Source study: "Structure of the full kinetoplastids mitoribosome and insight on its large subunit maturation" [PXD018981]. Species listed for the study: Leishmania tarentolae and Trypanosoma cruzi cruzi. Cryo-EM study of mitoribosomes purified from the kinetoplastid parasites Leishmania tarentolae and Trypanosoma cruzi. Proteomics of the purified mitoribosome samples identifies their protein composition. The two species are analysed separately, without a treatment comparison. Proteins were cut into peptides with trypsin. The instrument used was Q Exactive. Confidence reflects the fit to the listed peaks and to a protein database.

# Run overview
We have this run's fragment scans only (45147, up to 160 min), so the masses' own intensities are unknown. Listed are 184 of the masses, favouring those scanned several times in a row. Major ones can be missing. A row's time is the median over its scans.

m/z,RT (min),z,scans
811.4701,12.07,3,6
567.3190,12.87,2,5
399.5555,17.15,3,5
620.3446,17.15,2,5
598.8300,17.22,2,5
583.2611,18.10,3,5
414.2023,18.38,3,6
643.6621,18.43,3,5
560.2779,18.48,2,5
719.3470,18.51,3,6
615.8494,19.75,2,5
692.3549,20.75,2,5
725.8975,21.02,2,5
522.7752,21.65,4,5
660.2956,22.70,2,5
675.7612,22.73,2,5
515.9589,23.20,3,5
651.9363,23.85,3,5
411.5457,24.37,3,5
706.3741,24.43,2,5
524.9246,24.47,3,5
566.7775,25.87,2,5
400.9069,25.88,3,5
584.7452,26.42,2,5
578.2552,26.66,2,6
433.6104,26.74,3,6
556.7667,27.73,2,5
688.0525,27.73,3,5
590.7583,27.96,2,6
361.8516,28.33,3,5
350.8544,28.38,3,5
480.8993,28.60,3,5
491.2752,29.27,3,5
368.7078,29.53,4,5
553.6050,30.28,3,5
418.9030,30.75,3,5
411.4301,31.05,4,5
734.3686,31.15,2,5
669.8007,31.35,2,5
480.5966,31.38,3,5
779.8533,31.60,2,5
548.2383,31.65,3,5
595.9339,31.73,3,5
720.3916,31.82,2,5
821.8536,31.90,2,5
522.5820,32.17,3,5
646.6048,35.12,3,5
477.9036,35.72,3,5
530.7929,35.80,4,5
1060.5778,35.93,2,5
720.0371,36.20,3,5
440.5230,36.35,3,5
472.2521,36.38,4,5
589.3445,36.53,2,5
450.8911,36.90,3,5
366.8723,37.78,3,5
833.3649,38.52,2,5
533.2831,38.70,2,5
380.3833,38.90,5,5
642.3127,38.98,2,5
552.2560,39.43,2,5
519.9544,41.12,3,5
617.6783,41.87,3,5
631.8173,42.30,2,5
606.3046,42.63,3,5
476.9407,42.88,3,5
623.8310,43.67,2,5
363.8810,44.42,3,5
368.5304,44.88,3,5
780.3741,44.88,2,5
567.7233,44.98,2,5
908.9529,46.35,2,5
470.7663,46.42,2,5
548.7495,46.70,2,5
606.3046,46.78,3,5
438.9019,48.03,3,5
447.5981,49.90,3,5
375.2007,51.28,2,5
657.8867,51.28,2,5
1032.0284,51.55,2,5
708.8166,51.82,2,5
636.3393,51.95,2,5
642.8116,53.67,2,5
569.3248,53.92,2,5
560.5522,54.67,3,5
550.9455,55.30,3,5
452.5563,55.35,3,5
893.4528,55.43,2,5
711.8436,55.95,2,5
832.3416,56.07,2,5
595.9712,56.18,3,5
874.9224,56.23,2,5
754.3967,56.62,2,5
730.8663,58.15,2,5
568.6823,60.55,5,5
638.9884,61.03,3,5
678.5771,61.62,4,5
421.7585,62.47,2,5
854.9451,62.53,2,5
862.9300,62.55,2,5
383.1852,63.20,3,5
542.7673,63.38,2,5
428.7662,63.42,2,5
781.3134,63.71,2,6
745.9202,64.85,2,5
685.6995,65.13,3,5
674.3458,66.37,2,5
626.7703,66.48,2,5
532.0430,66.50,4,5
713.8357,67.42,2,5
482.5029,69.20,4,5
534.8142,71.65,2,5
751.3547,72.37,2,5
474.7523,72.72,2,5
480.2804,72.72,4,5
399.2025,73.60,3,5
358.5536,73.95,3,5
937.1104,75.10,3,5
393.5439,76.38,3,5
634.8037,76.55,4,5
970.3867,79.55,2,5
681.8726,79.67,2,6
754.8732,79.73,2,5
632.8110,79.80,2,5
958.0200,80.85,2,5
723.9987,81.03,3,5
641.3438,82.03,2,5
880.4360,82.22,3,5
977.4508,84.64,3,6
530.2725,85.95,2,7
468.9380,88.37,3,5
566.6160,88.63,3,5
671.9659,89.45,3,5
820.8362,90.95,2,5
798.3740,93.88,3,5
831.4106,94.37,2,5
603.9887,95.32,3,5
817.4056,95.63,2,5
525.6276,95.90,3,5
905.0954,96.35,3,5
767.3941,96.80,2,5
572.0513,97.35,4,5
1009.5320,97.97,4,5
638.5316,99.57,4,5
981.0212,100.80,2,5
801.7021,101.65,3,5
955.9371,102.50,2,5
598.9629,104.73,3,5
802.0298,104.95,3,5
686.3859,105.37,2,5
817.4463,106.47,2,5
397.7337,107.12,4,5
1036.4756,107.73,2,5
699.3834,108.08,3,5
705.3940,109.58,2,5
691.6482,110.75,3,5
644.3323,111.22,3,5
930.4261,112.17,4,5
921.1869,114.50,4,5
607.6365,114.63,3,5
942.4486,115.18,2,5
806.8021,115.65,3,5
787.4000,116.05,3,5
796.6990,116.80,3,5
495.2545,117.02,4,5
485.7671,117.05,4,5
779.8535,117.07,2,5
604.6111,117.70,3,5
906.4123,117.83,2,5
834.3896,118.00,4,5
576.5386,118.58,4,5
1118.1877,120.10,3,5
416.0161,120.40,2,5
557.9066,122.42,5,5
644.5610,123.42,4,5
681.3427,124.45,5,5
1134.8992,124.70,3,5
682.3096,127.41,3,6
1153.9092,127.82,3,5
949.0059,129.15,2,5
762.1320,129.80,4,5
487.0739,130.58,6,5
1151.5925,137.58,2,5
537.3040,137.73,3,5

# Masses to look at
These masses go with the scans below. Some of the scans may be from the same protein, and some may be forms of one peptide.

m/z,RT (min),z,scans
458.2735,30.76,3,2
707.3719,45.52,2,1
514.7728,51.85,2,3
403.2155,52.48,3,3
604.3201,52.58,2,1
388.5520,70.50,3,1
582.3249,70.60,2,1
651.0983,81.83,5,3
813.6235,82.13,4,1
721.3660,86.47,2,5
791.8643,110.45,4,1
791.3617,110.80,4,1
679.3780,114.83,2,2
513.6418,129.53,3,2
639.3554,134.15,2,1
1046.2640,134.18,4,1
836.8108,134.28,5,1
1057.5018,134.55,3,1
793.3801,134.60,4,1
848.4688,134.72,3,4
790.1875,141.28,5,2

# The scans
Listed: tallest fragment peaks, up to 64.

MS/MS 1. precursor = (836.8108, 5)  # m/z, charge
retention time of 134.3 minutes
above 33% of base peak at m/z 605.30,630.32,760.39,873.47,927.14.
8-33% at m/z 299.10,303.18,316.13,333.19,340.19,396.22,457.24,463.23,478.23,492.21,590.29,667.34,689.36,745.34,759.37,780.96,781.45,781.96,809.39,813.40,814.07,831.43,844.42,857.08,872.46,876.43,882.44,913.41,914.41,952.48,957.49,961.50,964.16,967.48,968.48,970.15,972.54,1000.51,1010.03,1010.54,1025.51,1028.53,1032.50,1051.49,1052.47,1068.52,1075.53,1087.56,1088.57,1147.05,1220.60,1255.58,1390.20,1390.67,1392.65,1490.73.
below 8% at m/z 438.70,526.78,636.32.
Candidate: NTLQLNESWWEPLEFGWEQHNKEQKALVDPTEQR
Est. probability: 90%
From: Uncharacterized protein (ECC02_003325, A0A7J6YAK2, Trypanosoma cruzi)
Identified fragments:
y(2)	303.18
y(5)	630.32
y(6)	745.34
y(7)	844.42
y(8)	957.49
y(9)	1028.53
y(17)²⁺	1025.51
y(19)²⁺	1147.05
y(20)²⁺	1220.60
y(20)³⁺	814.07
y(21)³⁺	857.08
y(23)²⁺	1390.20
y(23)³⁺	927.14
y(24)³⁺	970.15
b(4)	457.24
b(7)	813.40
b(25)³⁺	1051.49
y(9)-H2O	1010.54
y(16)-NH3²⁺	952.48
b(6)-NH3	667.34
b(8)-H2O	882.44
b(9)-H2O	1068.52
b(10)-NH3	1255.58
int(EPL)	340.19

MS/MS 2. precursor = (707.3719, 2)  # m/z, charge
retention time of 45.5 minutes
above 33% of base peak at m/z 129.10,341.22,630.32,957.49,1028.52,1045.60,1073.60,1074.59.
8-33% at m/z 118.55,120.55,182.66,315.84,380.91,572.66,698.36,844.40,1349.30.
Compared with scan 1, the neutral mass is about 2766.29 Da lighter. Shared peaks include that scan's y(5), y(7), y(8) and y(9).
Candidate: EQKALVDPTEQR
Est. probability: 90%
From: Uncharacterized protein (ECC02_003325, A0A7J6YAK2, Trypanosoma cruzi)
Identified fragments:
y(5)	630.32
y(7)	844.40
y(8)	957.49
y(9)	1028.52
p-H2O²⁺	698.36

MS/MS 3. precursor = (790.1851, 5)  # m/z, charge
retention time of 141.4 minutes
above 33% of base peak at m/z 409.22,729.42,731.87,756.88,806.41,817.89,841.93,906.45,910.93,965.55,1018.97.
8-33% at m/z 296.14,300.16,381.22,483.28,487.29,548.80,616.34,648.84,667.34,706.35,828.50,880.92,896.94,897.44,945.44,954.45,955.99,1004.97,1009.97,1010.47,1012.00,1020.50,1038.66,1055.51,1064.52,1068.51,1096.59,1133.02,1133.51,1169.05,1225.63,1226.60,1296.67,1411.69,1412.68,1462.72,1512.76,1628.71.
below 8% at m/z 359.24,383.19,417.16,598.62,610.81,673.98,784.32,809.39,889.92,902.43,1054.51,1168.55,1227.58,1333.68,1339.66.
Candidate: THGLPTVDRNELEN(deam)GWSEVEAVTDAEMHVIEQALR
Est. probability: 95%
From: Uncharacterized protein (ECC02_003325, A0A7J6YAK2, Trypanosoma cruzi)
Identified fragments:
y(3)	359.24
y(4)	487.29
y(5)	616.34
y(6)	729.42
y(7)	828.50
y(8)	965.55
y(8)²⁺	483.28
y(9)	1096.59
y(9)²⁺	548.80
y(10)	1225.63
y(11)	1296.67
y(11)²⁺	648.84
y(12)	1411.69
y(12)²⁺	706.35
y(13)	1512.76
y(13)²⁺	756.88
y(14)²⁺	806.41
y(15)²⁺	841.93
y(16)²⁺	906.45
y(17)²⁺	955.99
y(18)²⁺	1020.50
b(3)	296.14
b(4)	409.22
b(11)²⁺	610.81
b(12)	1333.68
b(12)²⁺	667.34
b(13)	1462.72
b(13)²⁺	731.87
b(15)²⁺	817.89
b(16)²⁺	910.93
b(17)²⁺	954.45
b(18)²⁺	1018.97
b(19)²⁺	1068.51
b(20)²⁺	1133.02
b(21)²⁺	1168.55
y(5)-NH3²⁺	300.16
y(16)-H2O²⁺	897.44
y(18)-NH3²⁺	1012.00
y(19)-NH3²⁺	1055.51
b(15)-NH3²⁺	809.39
b(16)-NH3²⁺	902.43
b(17)-H2O²⁺	945.44
b(18)-H2O²⁺	1009.97
b(18)-NH3²⁺	1010.47
a(4)	381.22
int(TDAE)	417.16
b(21)²⁺ M+1	1169.05

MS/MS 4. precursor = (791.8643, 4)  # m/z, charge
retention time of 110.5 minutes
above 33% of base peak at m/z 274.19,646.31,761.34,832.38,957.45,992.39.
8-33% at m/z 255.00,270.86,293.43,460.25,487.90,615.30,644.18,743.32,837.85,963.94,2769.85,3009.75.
Candidate: LFDEKMADKDVHQWAVEQC(cam)ADGEADVR as its M+2 isotope
Est. probability: 60%
From: Uncharacterized protein (ECC02_003325, A0A7J6YAK2, Trypanosoma cruzi), if the peptide is right
Identified fragments:
y(2)	274.19
y(4)	460.25
y(6)	646.31
y(7)	761.34
y(8)	832.38
b(16)²⁺	957.45

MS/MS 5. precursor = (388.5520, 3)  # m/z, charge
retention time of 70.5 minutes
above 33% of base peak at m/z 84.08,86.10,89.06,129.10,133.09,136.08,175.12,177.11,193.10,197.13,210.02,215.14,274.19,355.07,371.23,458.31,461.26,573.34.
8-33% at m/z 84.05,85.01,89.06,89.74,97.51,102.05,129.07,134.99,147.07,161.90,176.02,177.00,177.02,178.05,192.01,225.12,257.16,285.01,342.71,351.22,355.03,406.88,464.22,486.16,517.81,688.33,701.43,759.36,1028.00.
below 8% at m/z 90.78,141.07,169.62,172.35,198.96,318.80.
Candidate: ELGYKDALVR
Est. probability: 99%
From: Uncharacterized protein (ECC02_003325, A0A7J6YAK2, Trypanosoma cruzi)
Identified fragments:
y(1)	175.12
y(2)	274.19
y(4)	458.31
y(5)	573.34
y(6)	701.43
y(6)²⁺	351.22
y(8)²⁺	461.26
y(9)²⁺	517.81
y(2)-NH3	257.16
y(6)-NH3²⁺	342.71
b(2)-H2O	225.12
b(6)-H2O	688.33
b(7)-H2O	759.36
a(1)	102.05
a(2)	215.14
int(GYKD)	464.22
E-H2O immonium	84.05
K-NH3 immonium	84.08
L/I immonium	86.10
Y immonium	136.08

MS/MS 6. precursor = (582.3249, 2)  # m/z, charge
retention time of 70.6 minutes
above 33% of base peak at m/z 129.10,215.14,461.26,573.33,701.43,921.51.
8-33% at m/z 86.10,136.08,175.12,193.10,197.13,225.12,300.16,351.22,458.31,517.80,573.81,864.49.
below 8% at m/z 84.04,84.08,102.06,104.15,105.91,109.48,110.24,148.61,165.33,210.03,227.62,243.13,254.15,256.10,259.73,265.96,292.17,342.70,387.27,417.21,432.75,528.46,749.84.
The same neutral mass as scan 5, in a different charge state and at about the same time. Recurring here: that scan's y(1), y(4), y(6), y(6)²⁺, y(8)²⁺ and y(9)²⁺.
Candidate: ELGYKDALVR
Est. probability: 99%
From: Uncharacterized protein (ECC02_003325, A0A7J6YAK2, Trypanosoma cruzi)
Identified fragments:
y(1)	175.12
y(3)	387.27
y(4)	458.31
y(6)	701.43
y(6)²⁺	351.22
y(7)	864.49
y(7)²⁺	432.75
y(8)	921.51
y(8)²⁺	461.26
y(9)²⁺	517.80
b(2)	243.13
b(3)	300.16
y(6)-NH3²⁺	342.70
b(2)-H2O	225.12
a(1)	102.06
a(2)	215.14
p-NH3²⁺	573.81
int(YK)	292.17
E-H2O immonium	84.04
K-NH3 immonium	84.08
L/I immonium	86.10
Y immonium	136.08

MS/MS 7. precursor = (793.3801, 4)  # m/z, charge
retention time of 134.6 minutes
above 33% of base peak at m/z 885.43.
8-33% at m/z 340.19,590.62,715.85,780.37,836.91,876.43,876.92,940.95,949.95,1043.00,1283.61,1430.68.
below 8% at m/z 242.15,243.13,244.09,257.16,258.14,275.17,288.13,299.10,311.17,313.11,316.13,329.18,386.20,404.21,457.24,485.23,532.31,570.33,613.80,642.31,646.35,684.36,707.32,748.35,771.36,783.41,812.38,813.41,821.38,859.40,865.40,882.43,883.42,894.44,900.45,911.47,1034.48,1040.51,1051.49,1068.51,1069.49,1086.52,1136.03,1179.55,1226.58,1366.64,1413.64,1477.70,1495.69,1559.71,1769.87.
Against scan 1, this peptide measures about 1009.53 Da lighter. Recurring here: scan 1's b(4) and b(7). Shifted by that mass, divided by the ion's charge: that scan's y(20)²⁺ to 715.85 (y(11)²⁺ here), y(23)²⁺ to 885.43 (y(14)²⁺ here), y(23)³⁺ to 590.62 (y(14)³⁺ here).
Candidate: NTLQLNESWWEPLEFGWEQHNKEQK
Est. probability: 99%
From: Uncharacterized protein (ECC02_003325, A0A7J6YAK2, Trypanosoma cruzi)
Identified fragments:
y(2)	275.17
y(3)	404.21
y(4)	532.31
y(5)	646.35
y(6)	783.41
y(7)	911.47
y(8)	1040.51
y(9)	1226.58
y(9)²⁺	613.80
y(10)	1283.61
y(10)²⁺	642.31
y(11)	1430.68
y(11)²⁺	715.85
y(12)	1559.71
y(12)²⁺	780.37
y(13)²⁺	836.91
y(14)	1769.87
y(14)²⁺	885.43
y(14)³⁺	590.62
y(15)²⁺	949.95
y(16)²⁺	1043.00
y(17)²⁺	1136.03
y(18)²⁺	1179.55
b(3)	329.18
b(4)	457.24
b(5)	570.33
b(6)	684.36
b(7)	813.41
b(8)	900.45
b(9)	1086.52
y(2)-H2O	257.16
y(2)-NH3	258.14
y(3)-H2O	386.20
y(7)-NH3	894.44
y(11)-NH3	1413.64
y(11)-NH3²⁺	707.32
y(12)-H2O²⁺	771.36
y(14)-H2O²⁺	876.43
y(14)-NH3²⁺	876.92
y(15)-H2O²⁺	940.95
y(16)-NH3²⁺	1034.48
b(3)-H2O	311.17
b(8)-H2O	882.43
b(8)-NH3	883.42
b(9)-H2O	1068.51
b(9)-NH3	1069.49
int(LQ)	242.15
int(LE)	243.13
int(NE)	244.09
int(WE-CO)	288.13
int(WE)	316.13
int(EPL)	340.19
int(QLNE)	485.23

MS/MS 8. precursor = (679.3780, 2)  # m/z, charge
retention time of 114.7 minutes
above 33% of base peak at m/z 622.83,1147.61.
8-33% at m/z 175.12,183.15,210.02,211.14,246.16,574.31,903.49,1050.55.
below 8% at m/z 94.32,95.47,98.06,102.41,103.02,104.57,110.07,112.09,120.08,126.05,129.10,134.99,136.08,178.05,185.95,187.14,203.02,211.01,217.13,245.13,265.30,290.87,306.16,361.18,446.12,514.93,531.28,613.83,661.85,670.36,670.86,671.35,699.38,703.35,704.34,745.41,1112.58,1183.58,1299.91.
Candidate: IPPFGTTIGIGER
Est. probability: 99%
From: Uncharacterized protein (ECC02_003325, A0A7J6YAK2, Trypanosoma cruzi)
Identified fragments:
y(1)	175.12
y(3)	361.18
y(5)	531.28
y(7)	745.41
y(9)	903.49
y(10)	1050.55
y(11)	1147.61
y(11)²⁺	574.31
y(12)²⁺	622.83
b(2)	211.14
y(12)-H2O²⁺	613.83
a(2)	183.15
p-H2O²⁺	670.36
p-NH3²⁺	670.86
int(PF-CO)	217.13
int(PF)	245.13
R-NH3 immonium	112.09
F immonium	120.08

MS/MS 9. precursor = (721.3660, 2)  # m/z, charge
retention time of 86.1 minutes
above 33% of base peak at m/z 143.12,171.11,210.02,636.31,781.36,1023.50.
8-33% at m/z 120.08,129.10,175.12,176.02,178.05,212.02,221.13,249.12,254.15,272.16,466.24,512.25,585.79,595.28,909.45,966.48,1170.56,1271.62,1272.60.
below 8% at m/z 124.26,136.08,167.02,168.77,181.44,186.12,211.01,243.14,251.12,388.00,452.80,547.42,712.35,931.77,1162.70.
Candidate: AVTFGGKWEYQR
Est. probability: 99%
From: Uncharacterized protein (ECC02_003325, A0A7J6YAK2, Trypanosoma cruzi)
Identified fragments:
y(1)	175.12
y(3)	466.24
y(4)	595.28
y(5)	781.36
y(6)	909.45
y(7)	966.48
y(8)	1023.50
y(8)²⁺	512.25
y(9)	1170.56
y(9)²⁺	585.79
y(10)	1271.62
y(10)²⁺	636.31
b(2)	171.11
b(3)	272.16
b(3)-H2O	254.15
a(2)	143.12
p-H2O²⁺	712.35
int(GK)	186.12
int(TF-CO)	221.13
int(GGK)	243.14
int(TF)	249.12
F immonium	120.08
Y immonium	136.08

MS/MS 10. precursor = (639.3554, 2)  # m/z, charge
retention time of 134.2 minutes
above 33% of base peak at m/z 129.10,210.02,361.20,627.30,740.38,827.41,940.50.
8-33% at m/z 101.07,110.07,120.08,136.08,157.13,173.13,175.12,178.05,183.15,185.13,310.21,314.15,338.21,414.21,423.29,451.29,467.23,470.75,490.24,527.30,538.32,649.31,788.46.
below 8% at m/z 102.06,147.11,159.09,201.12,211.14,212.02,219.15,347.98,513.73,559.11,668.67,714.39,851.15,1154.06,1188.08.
Candidate: (pyro)-QLLLSLHEWR
Est. probability: 99%
From: Uncharacterized protein (ECC02_003325, A0A7J6YAK2, Trypanosoma cruzi)
Identified fragments:
y(1)	175.12
y(2)	361.20
y(3)	490.24
y(4)	627.30
y(5)	740.38
y(6)	827.41
y(6)²⁺	414.21
y(7)	940.50
y(7)²⁺	470.75
y(8)²⁺	527.30
b(3)	338.21
b(4)	451.29
b(5)	538.32
b(7)	788.46
a(3)	310.21
int(LS-CO)	173.13
int(LS)	201.12
int(SLHE)	467.23
Q immonium	101.07
E immonium	102.06
H immonium	110.07
W immonium	159.09

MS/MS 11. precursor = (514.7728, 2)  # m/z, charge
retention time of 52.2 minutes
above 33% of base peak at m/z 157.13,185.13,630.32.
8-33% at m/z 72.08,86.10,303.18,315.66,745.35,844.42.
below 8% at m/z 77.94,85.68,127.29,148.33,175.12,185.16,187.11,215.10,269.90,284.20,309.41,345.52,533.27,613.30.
Against scan 1, this peptide measures about 3151.49 Da lighter. The peaks in common include that scan's y(2), y(5), y(6) and y(7).
Candidate: ALVDPTEQR
Est. probability: 99%
From: Uncharacterized protein (ECC02_003325, A0A7J6YAK2, Trypanosoma cruzi)
Identified fragments:
y(1)	175.12
y(2)	303.18
y(4)	533.27
y(5)	630.32
y(5)²⁺	315.66
y(6)	745.35
y(7)	844.42
b(2)	185.13
b(3)	284.20
y(5)-NH3	613.30
a(2)	157.13
int(VD-CO)	187.11
int(VD)	215.10
V immonium	72.08
L/I immonium	86.10

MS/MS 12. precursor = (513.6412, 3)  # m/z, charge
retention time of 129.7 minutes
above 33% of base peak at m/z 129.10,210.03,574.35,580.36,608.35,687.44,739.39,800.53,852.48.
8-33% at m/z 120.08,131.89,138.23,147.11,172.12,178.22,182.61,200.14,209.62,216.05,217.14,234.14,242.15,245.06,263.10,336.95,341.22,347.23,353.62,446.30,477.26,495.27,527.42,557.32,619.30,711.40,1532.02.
Candidate: GRPPSLMLLQVLSK
Est. probability: 99%
From: Uncharacterized protein (ECC02_003325, A0A7J6YAK2, Trypanosoma cruzi)
Identified fragments:
y(1)	147.11
y(2)	234.14
y(3)	347.23
y(4)	446.30
y(5)	574.35
y(6)	687.44
y(7)	800.53
b(5)	495.27
b(6)	608.35
b(7)	739.39
b(8)	852.48
y(1)-H2O	129.10
b(5)-H2O	477.26
a(6)	580.36
a(7)	711.40
int(LQ)	242.15
int(LQV)	341.22

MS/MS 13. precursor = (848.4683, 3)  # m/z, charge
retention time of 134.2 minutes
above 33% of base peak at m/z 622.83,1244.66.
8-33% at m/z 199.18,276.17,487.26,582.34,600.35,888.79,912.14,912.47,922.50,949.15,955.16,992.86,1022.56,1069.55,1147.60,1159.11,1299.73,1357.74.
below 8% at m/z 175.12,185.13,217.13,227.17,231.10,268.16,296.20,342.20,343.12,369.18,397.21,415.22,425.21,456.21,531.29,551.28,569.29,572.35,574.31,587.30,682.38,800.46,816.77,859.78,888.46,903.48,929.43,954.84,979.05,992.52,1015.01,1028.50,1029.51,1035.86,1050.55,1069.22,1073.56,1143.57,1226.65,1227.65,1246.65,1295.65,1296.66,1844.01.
Against scan 8, the neutral mass is about 1185.64 Da heavier. Shared peaks include scan 8's y(1), y(5), y(9), y(10), y(11), y(11)²⁺ and y(12)²⁺.
Candidate: LIDSASLPFGGKIPPFGTTIGIGER
Est. probability: 99%
From: Uncharacterized protein (ECC02_003325, A0A7J6YAK2, Trypanosoma cruzi)
Identified fragments:
y(1)	175.12
y(5)	531.29
y(9)	903.48
y(10)	1050.55
y(11)	1147.60
y(11)²⁺	574.31
y(12)	1244.66
y(12)²⁺	622.83
y(13)	1357.74
y(18)	1844.01
y(18)²⁺	922.50
y(19)²⁺	979.05
y(20)²⁺	1022.56
y(23)²⁺	1159.11
b(2)	227.17
b(3)	342.20
b(6)	587.30
b(13)	1299.73
y(8)-NH3²⁺	415.22
y(12)-H2O	1226.65
b(6)-H2O	569.29
b(7)-H2O	682.38
a(2)	199.18
int(PFGGK)	487.26
int(PFGGKI)	600.35
y(12)-H2O M+1	1227.65

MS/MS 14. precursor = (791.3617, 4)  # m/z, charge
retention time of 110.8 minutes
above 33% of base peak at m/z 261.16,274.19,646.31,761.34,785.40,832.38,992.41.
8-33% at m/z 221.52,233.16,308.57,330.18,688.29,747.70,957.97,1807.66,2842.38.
Candidate: LFDEKMADKDVHQWAVEQC(cam)ADGEADVR
Est. probability: 60%
From: Uncharacterized protein (ECC02_003325, A0A7J6YAK2, Trypanosoma cruzi), if the peptide is right
Identified fragments:
y(2)	274.19
y(6)	646.31
y(7)	761.34
y(8)	832.38
y(9)	992.41
b(2)	261.16
a(2)	233.16

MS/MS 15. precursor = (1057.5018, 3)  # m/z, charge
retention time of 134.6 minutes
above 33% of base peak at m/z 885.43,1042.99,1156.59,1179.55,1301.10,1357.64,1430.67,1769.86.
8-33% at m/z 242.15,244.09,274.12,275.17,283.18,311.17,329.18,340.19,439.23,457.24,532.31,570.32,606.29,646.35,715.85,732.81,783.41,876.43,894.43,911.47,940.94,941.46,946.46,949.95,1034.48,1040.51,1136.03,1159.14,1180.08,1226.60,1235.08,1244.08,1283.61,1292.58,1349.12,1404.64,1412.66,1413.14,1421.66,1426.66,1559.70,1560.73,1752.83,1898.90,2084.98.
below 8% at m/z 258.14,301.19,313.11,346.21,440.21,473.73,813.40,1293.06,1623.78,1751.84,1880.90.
The same neutral mass as scan 7, in a different charge state and at about the same time. Shared peaks include that scan's y(11)²⁺, y(12), y(14), y(14)²⁺, y(15)²⁺, y(16)²⁺, y(17)²⁺ and y(18)²⁺.
Candidate: NTLQLNESWWEPLEFGWEQHNKEQK
Est. probability: 99%
From: Uncharacterized protein (ECC02_003325, A0A7J6YAK2, Trypanosoma cruzi)
Identified fragments:
y(2)	275.17
y(4)	532.31
y(5)	646.35
y(6)	783.41
y(7)	911.47
y(8)	1040.51
y(9)	1226.60
y(10)	1283.61
y(11)	1430.67
y(11)²⁺	715.85
y(12)	1559.70
y(14)	1769.86
y(14)²⁺	885.43
y(15)	1898.90
y(15)²⁺	949.95
y(16)	2084.98
y(16)²⁺	1042.99
y(17)²⁺	1136.03
y(18)²⁺	1179.55
y(19)²⁺	1244.08
y(20)²⁺	1301.10
y(21)²⁺	1357.64
y(22)²⁺	1421.66
b(3)	329.18
b(4)	457.24
b(5)	570.32
b(7)	813.40
y(2)-NH3	258.14
y(7)-NH3	894.43
y(11)-H2O	1412.66
y(14)-H2O	1751.84
y(14)-NH3	1752.83
y(14)-H2O²⁺	876.43
y(15)-H2O	1880.90
y(15)-H2O²⁺	940.94
y(16)-NH3²⁺	1034.48
y(19)-H2O²⁺	1235.08
y(20)-NH3²⁺	1292.58
y(21)-NH3²⁺	1349.12
y(22)-NH3²⁺	1413.14
b(3)-H2O	311.17
b(4)-H2O	439.23
b(4)-NH3	440.21
a(3)	301.19
int(LQ)	242.15
int(NE)	244.09
int(SW)	274.12
int(EPL)	340.19

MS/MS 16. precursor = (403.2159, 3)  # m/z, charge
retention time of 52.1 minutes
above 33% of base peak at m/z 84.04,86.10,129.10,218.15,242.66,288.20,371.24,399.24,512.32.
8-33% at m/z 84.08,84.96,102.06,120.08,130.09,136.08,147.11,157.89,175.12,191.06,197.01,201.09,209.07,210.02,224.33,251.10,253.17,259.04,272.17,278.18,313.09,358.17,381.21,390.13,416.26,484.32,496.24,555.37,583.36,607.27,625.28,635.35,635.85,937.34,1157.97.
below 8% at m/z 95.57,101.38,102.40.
Candidate: IREIAEDYAK
Est. probability: 99%
From: Uncharacterized protein (ECC02_003325, A0A7J6YAK2, Trypanosoma cruzi)
Identified fragments:
y(1)	147.11
y(2)	218.15
y(3)	381.21
y(4)	496.24
y(5)	625.28
b(3)	399.24
b(4)	512.32
b(5)	583.36
y(1)-H2O	129.10
y(1)-NH3	130.09
y(5)-H2O	607.27
b(2)-NH3	253.17
a(3)	371.24
a(4)	484.32
int(AE)	201.09
E-H2O immonium	84.04
K-NH3 immonium	84.08
L/I immonium	86.10
E immonium	102.06
Y immonium	136.08

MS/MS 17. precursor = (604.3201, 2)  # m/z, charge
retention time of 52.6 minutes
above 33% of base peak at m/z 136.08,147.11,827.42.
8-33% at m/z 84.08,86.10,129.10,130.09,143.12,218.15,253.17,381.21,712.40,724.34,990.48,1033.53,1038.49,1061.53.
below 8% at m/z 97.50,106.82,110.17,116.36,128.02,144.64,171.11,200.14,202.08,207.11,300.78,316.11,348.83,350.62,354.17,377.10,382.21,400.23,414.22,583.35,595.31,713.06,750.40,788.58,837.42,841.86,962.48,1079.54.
Same neutral mass as scan 16, in a different charge state and at about the same time. Shared peaks include scan 16's b(5), y(1), y(2) and y(3).
Candidate: IREIAEDYAK
Est. probability: 99%
From: Uncharacterized protein (ECC02_003325, A0A7J6YAK2, Trypanosoma cruzi)
Identified fragments:
y(1)	147.11
y(2)	218.15
y(3)	381.21
b(5)	583.35
b(6)	712.40
b(7)	827.42
b(7)²⁺	414.22
b(8)	990.48
b(9)	1061.53
y(1)-H2O	129.10
y(1)-NH3	130.09
y(2)-H2O	200.14
b(2)-NH3	253.17
b(3)-NH3	382.21
a(9)	1033.53
p-H2O²⁺	595.31
int(AED)	316.11
K-NH3 immonium	84.08
L/I immonium	86.10
Y immonium	136.08

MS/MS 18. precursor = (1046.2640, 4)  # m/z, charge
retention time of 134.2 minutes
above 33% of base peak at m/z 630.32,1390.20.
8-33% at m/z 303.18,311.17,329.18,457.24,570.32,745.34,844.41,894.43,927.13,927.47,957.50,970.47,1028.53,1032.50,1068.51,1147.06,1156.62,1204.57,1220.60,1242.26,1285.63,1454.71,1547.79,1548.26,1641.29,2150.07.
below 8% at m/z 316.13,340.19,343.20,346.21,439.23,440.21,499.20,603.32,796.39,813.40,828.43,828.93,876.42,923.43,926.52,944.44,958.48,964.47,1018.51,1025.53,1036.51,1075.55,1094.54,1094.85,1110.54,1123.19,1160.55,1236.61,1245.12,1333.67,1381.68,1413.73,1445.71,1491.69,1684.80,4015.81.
Candidate: NTLQLNESWWEPLEFGWEQHNKEQKALVDPTEQR as its M+2 isotope
Est. probability: 99%
From: Uncharacterized protein (ECC02_003325, A0A7J6YAK2, Trypanosoma cruzi)
Identified fragments:
y(2)	303.18
y(5)	630.32
y(6)	745.34
y(7)	844.41
y(8)	957.50
y(9)	1028.53
y(10)	1156.62
y(12)	1413.73
y(14)²⁺	828.43
y(19)²⁺	1147.06
y(20)²⁺	1220.60
y(23)²⁺	1390.20
y(23)³⁺	927.13
y(24)²⁺	1454.71
y(27)³⁺	1123.19
b(3)	329.18
b(4)	457.24
b(5)	570.32
b(7)	813.40
y(23)-NH3²⁺	1381.68
y(24)-H2O²⁺	1445.71
b(3)-H2O	311.17
b(4)-H2O	439.23
b(4)-NH3	440.21
b(7)-NH3	796.39
b(9)-H2O	1068.51
int(WE)	316.13
int(EPL)	340.19
int(TLQ)	343.20
y(14)²⁺ M+1	828.93
y(23)³⁺ M+1	927.47

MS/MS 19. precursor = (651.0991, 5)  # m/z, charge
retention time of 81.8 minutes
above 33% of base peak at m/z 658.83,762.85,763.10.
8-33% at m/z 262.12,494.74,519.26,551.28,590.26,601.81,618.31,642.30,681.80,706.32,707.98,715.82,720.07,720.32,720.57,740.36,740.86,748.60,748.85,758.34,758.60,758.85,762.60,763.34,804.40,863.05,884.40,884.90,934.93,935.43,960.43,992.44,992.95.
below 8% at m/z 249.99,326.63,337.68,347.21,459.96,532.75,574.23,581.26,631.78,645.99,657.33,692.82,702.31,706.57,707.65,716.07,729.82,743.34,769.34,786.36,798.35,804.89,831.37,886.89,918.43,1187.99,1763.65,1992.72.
Candidate: GFGLGPHGHSPSHDTC(cam)QYNTLNAEEDRVR
Est. probability: 90%
From: Uncharacterized protein (ECC02_003325, A0A7J6YAK2, Trypanosoma cruzi)
Identified fragments:
y(5)²⁺	337.68
y(8)²⁺	494.74
y(9)²⁺	551.28
y(10)²⁺	601.81
y(11)²⁺	658.83
y(12)²⁺	740.36
y(13)²⁺	804.40
y(14)²⁺	884.40
y(15)²⁺	934.93
y(16)²⁺	992.44
y(17)³⁺	707.65
b(3)	262.12
b(17)²⁺	886.89
y(5)-NH3	657.33
y(6)-NH3	786.36
y(17)³⁺ M+1	707.98
y(12)²⁺ M+1	740.86
y(14)²⁺ M+1	884.90
y(15)²⁺ M+1	935.43
y(16)²⁺ M+1	992.95

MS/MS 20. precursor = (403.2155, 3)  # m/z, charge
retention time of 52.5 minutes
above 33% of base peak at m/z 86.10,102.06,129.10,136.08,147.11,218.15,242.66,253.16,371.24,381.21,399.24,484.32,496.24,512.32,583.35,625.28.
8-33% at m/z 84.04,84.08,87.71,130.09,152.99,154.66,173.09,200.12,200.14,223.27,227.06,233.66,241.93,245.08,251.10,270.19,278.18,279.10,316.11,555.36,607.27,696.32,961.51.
Same neutral mass as scan 17, at another charge and at about the same time. The peaks in common include that scan's b(5), y(1), y(2) and y(3).
Candidate: IREIAEDYAK
Est. probability: 99%
From: Uncharacterized protein (ECC02_003325, A0A7J6YAK2, Trypanosoma cruzi)
Identified fragments:
y(1)	147.11
y(2)	218.15
y(3)	381.21
y(4)	496.24
y(5)	625.28
y(6)	696.32
b(2)	270.19
b(3)	399.24
b(3)²⁺	200.12
b(4)	512.32
b(5)	583.35
y(1)-H2O	129.10
y(1)-NH3	130.09
y(2)-H2O	200.14
y(5)-H2O	607.27
b(2)-NH3	253.16
a(3)	371.24
a(4)	484.32
a(5)	555.36
int(ED-H2O)	227.06
int(ED)	245.08
int(DY-CO)	251.10
int(DY)	279.10
int(AED)	316.11
E-H2O immonium	84.04
K-NH3 immonium	84.08
L/I immonium	86.10
E immonium	102.06
Y immonium	136.08

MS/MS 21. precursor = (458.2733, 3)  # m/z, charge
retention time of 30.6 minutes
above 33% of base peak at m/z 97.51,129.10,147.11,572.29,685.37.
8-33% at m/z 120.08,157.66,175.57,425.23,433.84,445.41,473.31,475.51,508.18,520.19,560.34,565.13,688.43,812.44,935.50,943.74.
Candidate: RPGNFIKSPTKK
Est. probability: 99%
From: Uncharacterized protein (ECC02_003325, A0A7J6YAK2, Trypanosoma cruzi)
Identified fragments:
y(1)	147.11
y(4)	473.31
y(5)	560.34
y(6)	688.43
b(4)	425.23
b(5)	572.29
b(6)	685.37
y(1)-H2O	129.10
F immonium	120.08

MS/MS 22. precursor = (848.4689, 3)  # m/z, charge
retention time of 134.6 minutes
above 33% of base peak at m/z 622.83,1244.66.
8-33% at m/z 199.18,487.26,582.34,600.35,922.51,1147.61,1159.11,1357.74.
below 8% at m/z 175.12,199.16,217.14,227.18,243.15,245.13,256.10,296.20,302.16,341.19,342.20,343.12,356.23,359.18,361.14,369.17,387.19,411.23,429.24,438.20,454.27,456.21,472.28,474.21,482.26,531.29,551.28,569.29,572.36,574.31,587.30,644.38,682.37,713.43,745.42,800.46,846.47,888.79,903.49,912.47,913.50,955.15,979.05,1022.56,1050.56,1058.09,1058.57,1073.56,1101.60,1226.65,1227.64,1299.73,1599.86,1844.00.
The same precursor as scan 13 and at about the same time. Shared peaks include that scan's y(12), y(12)²⁺, y(13), y(18), y(18)²⁺, y(19)²⁺, y(20)²⁺ and y(23)²⁺.
Candidate: LIDSASLPFGGKIPPFGTTIGIGER
Est. probability: 99%
From: Uncharacterized protein (ECC02_003325, A0A7J6YAK2, Trypanosoma cruzi)
Identified fragments:
y(5)	531.29
y(6)	644.38
y(7)	745.42
y(8)	846.47
y(9)	903.49
y(10)	1050.56
y(11)	1147.61
y(11)²⁺	574.31
y(12)	1244.66
y(12)²⁺	622.83
y(13)	1357.74
y(16)	1599.86
y(16)²⁺	800.46
y(18)	1844.00
y(18)²⁺	922.51
y(19)²⁺	979.05
y(20)²⁺	1022.56
y(21)²⁺	1058.09
y(22)²⁺	1101.60
y(23)²⁺	1159.11
b(2)	227.18
b(3)	342.20
b(4)	429.24
b(6)	587.30
b(11)	1058.57
b(13)	1299.73
y(12)-H2O	1226.65
y(12)-NH3	1227.64
y(18)-H2O²⁺	913.50
b(4)-H2O	411.23
b(5)-H2O	482.26
b(6)-H2O	569.29
b(7)-H2O	682.37
int(IDSA)	387.19
int(PFGGK)	487.26
int(PFGGKI)	600.35

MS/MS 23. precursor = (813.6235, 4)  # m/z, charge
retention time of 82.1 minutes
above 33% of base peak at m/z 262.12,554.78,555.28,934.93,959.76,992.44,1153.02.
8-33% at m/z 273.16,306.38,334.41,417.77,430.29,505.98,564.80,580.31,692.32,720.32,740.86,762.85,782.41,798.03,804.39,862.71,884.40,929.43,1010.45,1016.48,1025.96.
The same neutral mass as scan 19, at another charge and at about the same time. Shared peaks include scan 19's b(3), y(13)²⁺, y(14)²⁺, y(15)²⁺ and y(16)²⁺.
Candidate: GFGLGPHGHSPSHDTC(cam)QYNTLNAEEDRVR
Est. probability: 90%
From: Uncharacterized protein (ECC02_003325, A0A7J6YAK2, Trypanosoma cruzi)
Identified fragments:
y(3)	430.29
y(4)²⁺	273.16
y(13)²⁺	804.39
y(14)²⁺	884.40
y(15)²⁺	934.93
y(16)²⁺	992.44
y(19)²⁺	1153.02
y(20)³⁺	798.03
y(22)³⁺	862.71
y(25)³⁺	959.76
b(3)	262.12
b(14)²⁺	692.32
b(10)-H2O	929.43

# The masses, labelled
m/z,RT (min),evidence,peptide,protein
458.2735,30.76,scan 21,RPGNFIKSPTKK,Uncharacterized protein (A0A7J6YAK2)
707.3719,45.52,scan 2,EQKALVDPTEQR,Uncharacterized protein (A0A7J6YAK2)
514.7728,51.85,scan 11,ALVDPTEQR,Uncharacterized protein (A0A7J6YAK2)
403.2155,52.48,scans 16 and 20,IREIAEDYAK,Uncharacterized protein (A0A7J6YAK2)
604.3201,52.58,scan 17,IREIAEDYAK,Uncharacterized protein (A0A7J6YAK2)
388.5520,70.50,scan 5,ELGYKDALVR,Uncharacterized protein (A0A7J6YAK2)
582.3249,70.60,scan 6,ELGYKDALVR,Uncharacterized protein (A0A7J6YAK2)
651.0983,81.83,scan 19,GFGLGPHGHSPSHDTC(cam)QYNTLNAEEDRVR,Uncharacterized protein (A0A7J6YAK2)
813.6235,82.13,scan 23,GFGLGPHGHSPSHDTC(cam)QYNTLNAEEDRVR,Uncharacterized protein (A0A7J6YAK2)
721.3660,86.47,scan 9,AVTFGGKWEYQR,Uncharacterized protein (A0A7J6YAK2)
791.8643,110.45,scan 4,LFDEKMADKDVHQWAVEQC(cam)ADGEADVR as its M+2 isotope (uncertain),"Uncharacterized protein (A0A7J6YAK2), if the peptide is right"
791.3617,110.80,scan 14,LFDEKMADKDVHQWAVEQC(cam)ADGEADVR (uncertain),"Uncharacterized protein (A0A7J6YAK2), if the peptide is right"
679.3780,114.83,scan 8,IPPFGTTIGIGER,Uncharacterized protein (A0A7J6YAK2)
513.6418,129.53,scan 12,GRPPSLMLLQVLSK,Uncharacterized protein (A0A7J6YAK2)
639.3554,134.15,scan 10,(pyro)-QLLLSLHEWR,Uncharacterized protein (A0A7J6YAK2)
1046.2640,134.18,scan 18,NTLQLNESWWEPLEFGWEQHNKEQKALVDPTEQR as its M+2 isotope,Uncharacterized protein (A0A7J6YAK2)
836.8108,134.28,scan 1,NTLQLNESWWEPLEFGWEQHNKEQKALVDPTEQR,Uncharacterized protein (A0A7J6YAK2)
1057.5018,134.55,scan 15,NTLQLNESWWEPLEFGWEQHNKEQK,Uncharacterized protein (A0A7J6YAK2)
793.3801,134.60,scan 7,NTLQLNESWWEPLEFGWEQHNKEQK,Uncharacterized protein (A0A7J6YAK2)
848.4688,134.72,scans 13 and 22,LIDSASLPFGGKIPPFGTTIGIGER,Uncharacterized protein (A0A7J6YAK2)
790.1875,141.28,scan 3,THGLPTVDRNELEN(deam)GWSEVEAVTDAEMHVIEQALR,Uncharacterized protein (A0A7J6YAK2)

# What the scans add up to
- Scans 1, 2, 3, 5, 6, 7, 8, 9, 10, 11, 12, 13, 15, 16, 17, 18, 19, 20, 21, 22 and 23: 14 peptides of Uncharacterized protein (ECC02_003325, A0A7J6YAK2, Trypanosoma cruzi). These scans cover residues 943-989, 995-1114, 1142-1151 and 1154-1167 of its 1827 residues. Scans 4 and 14 may belong here too.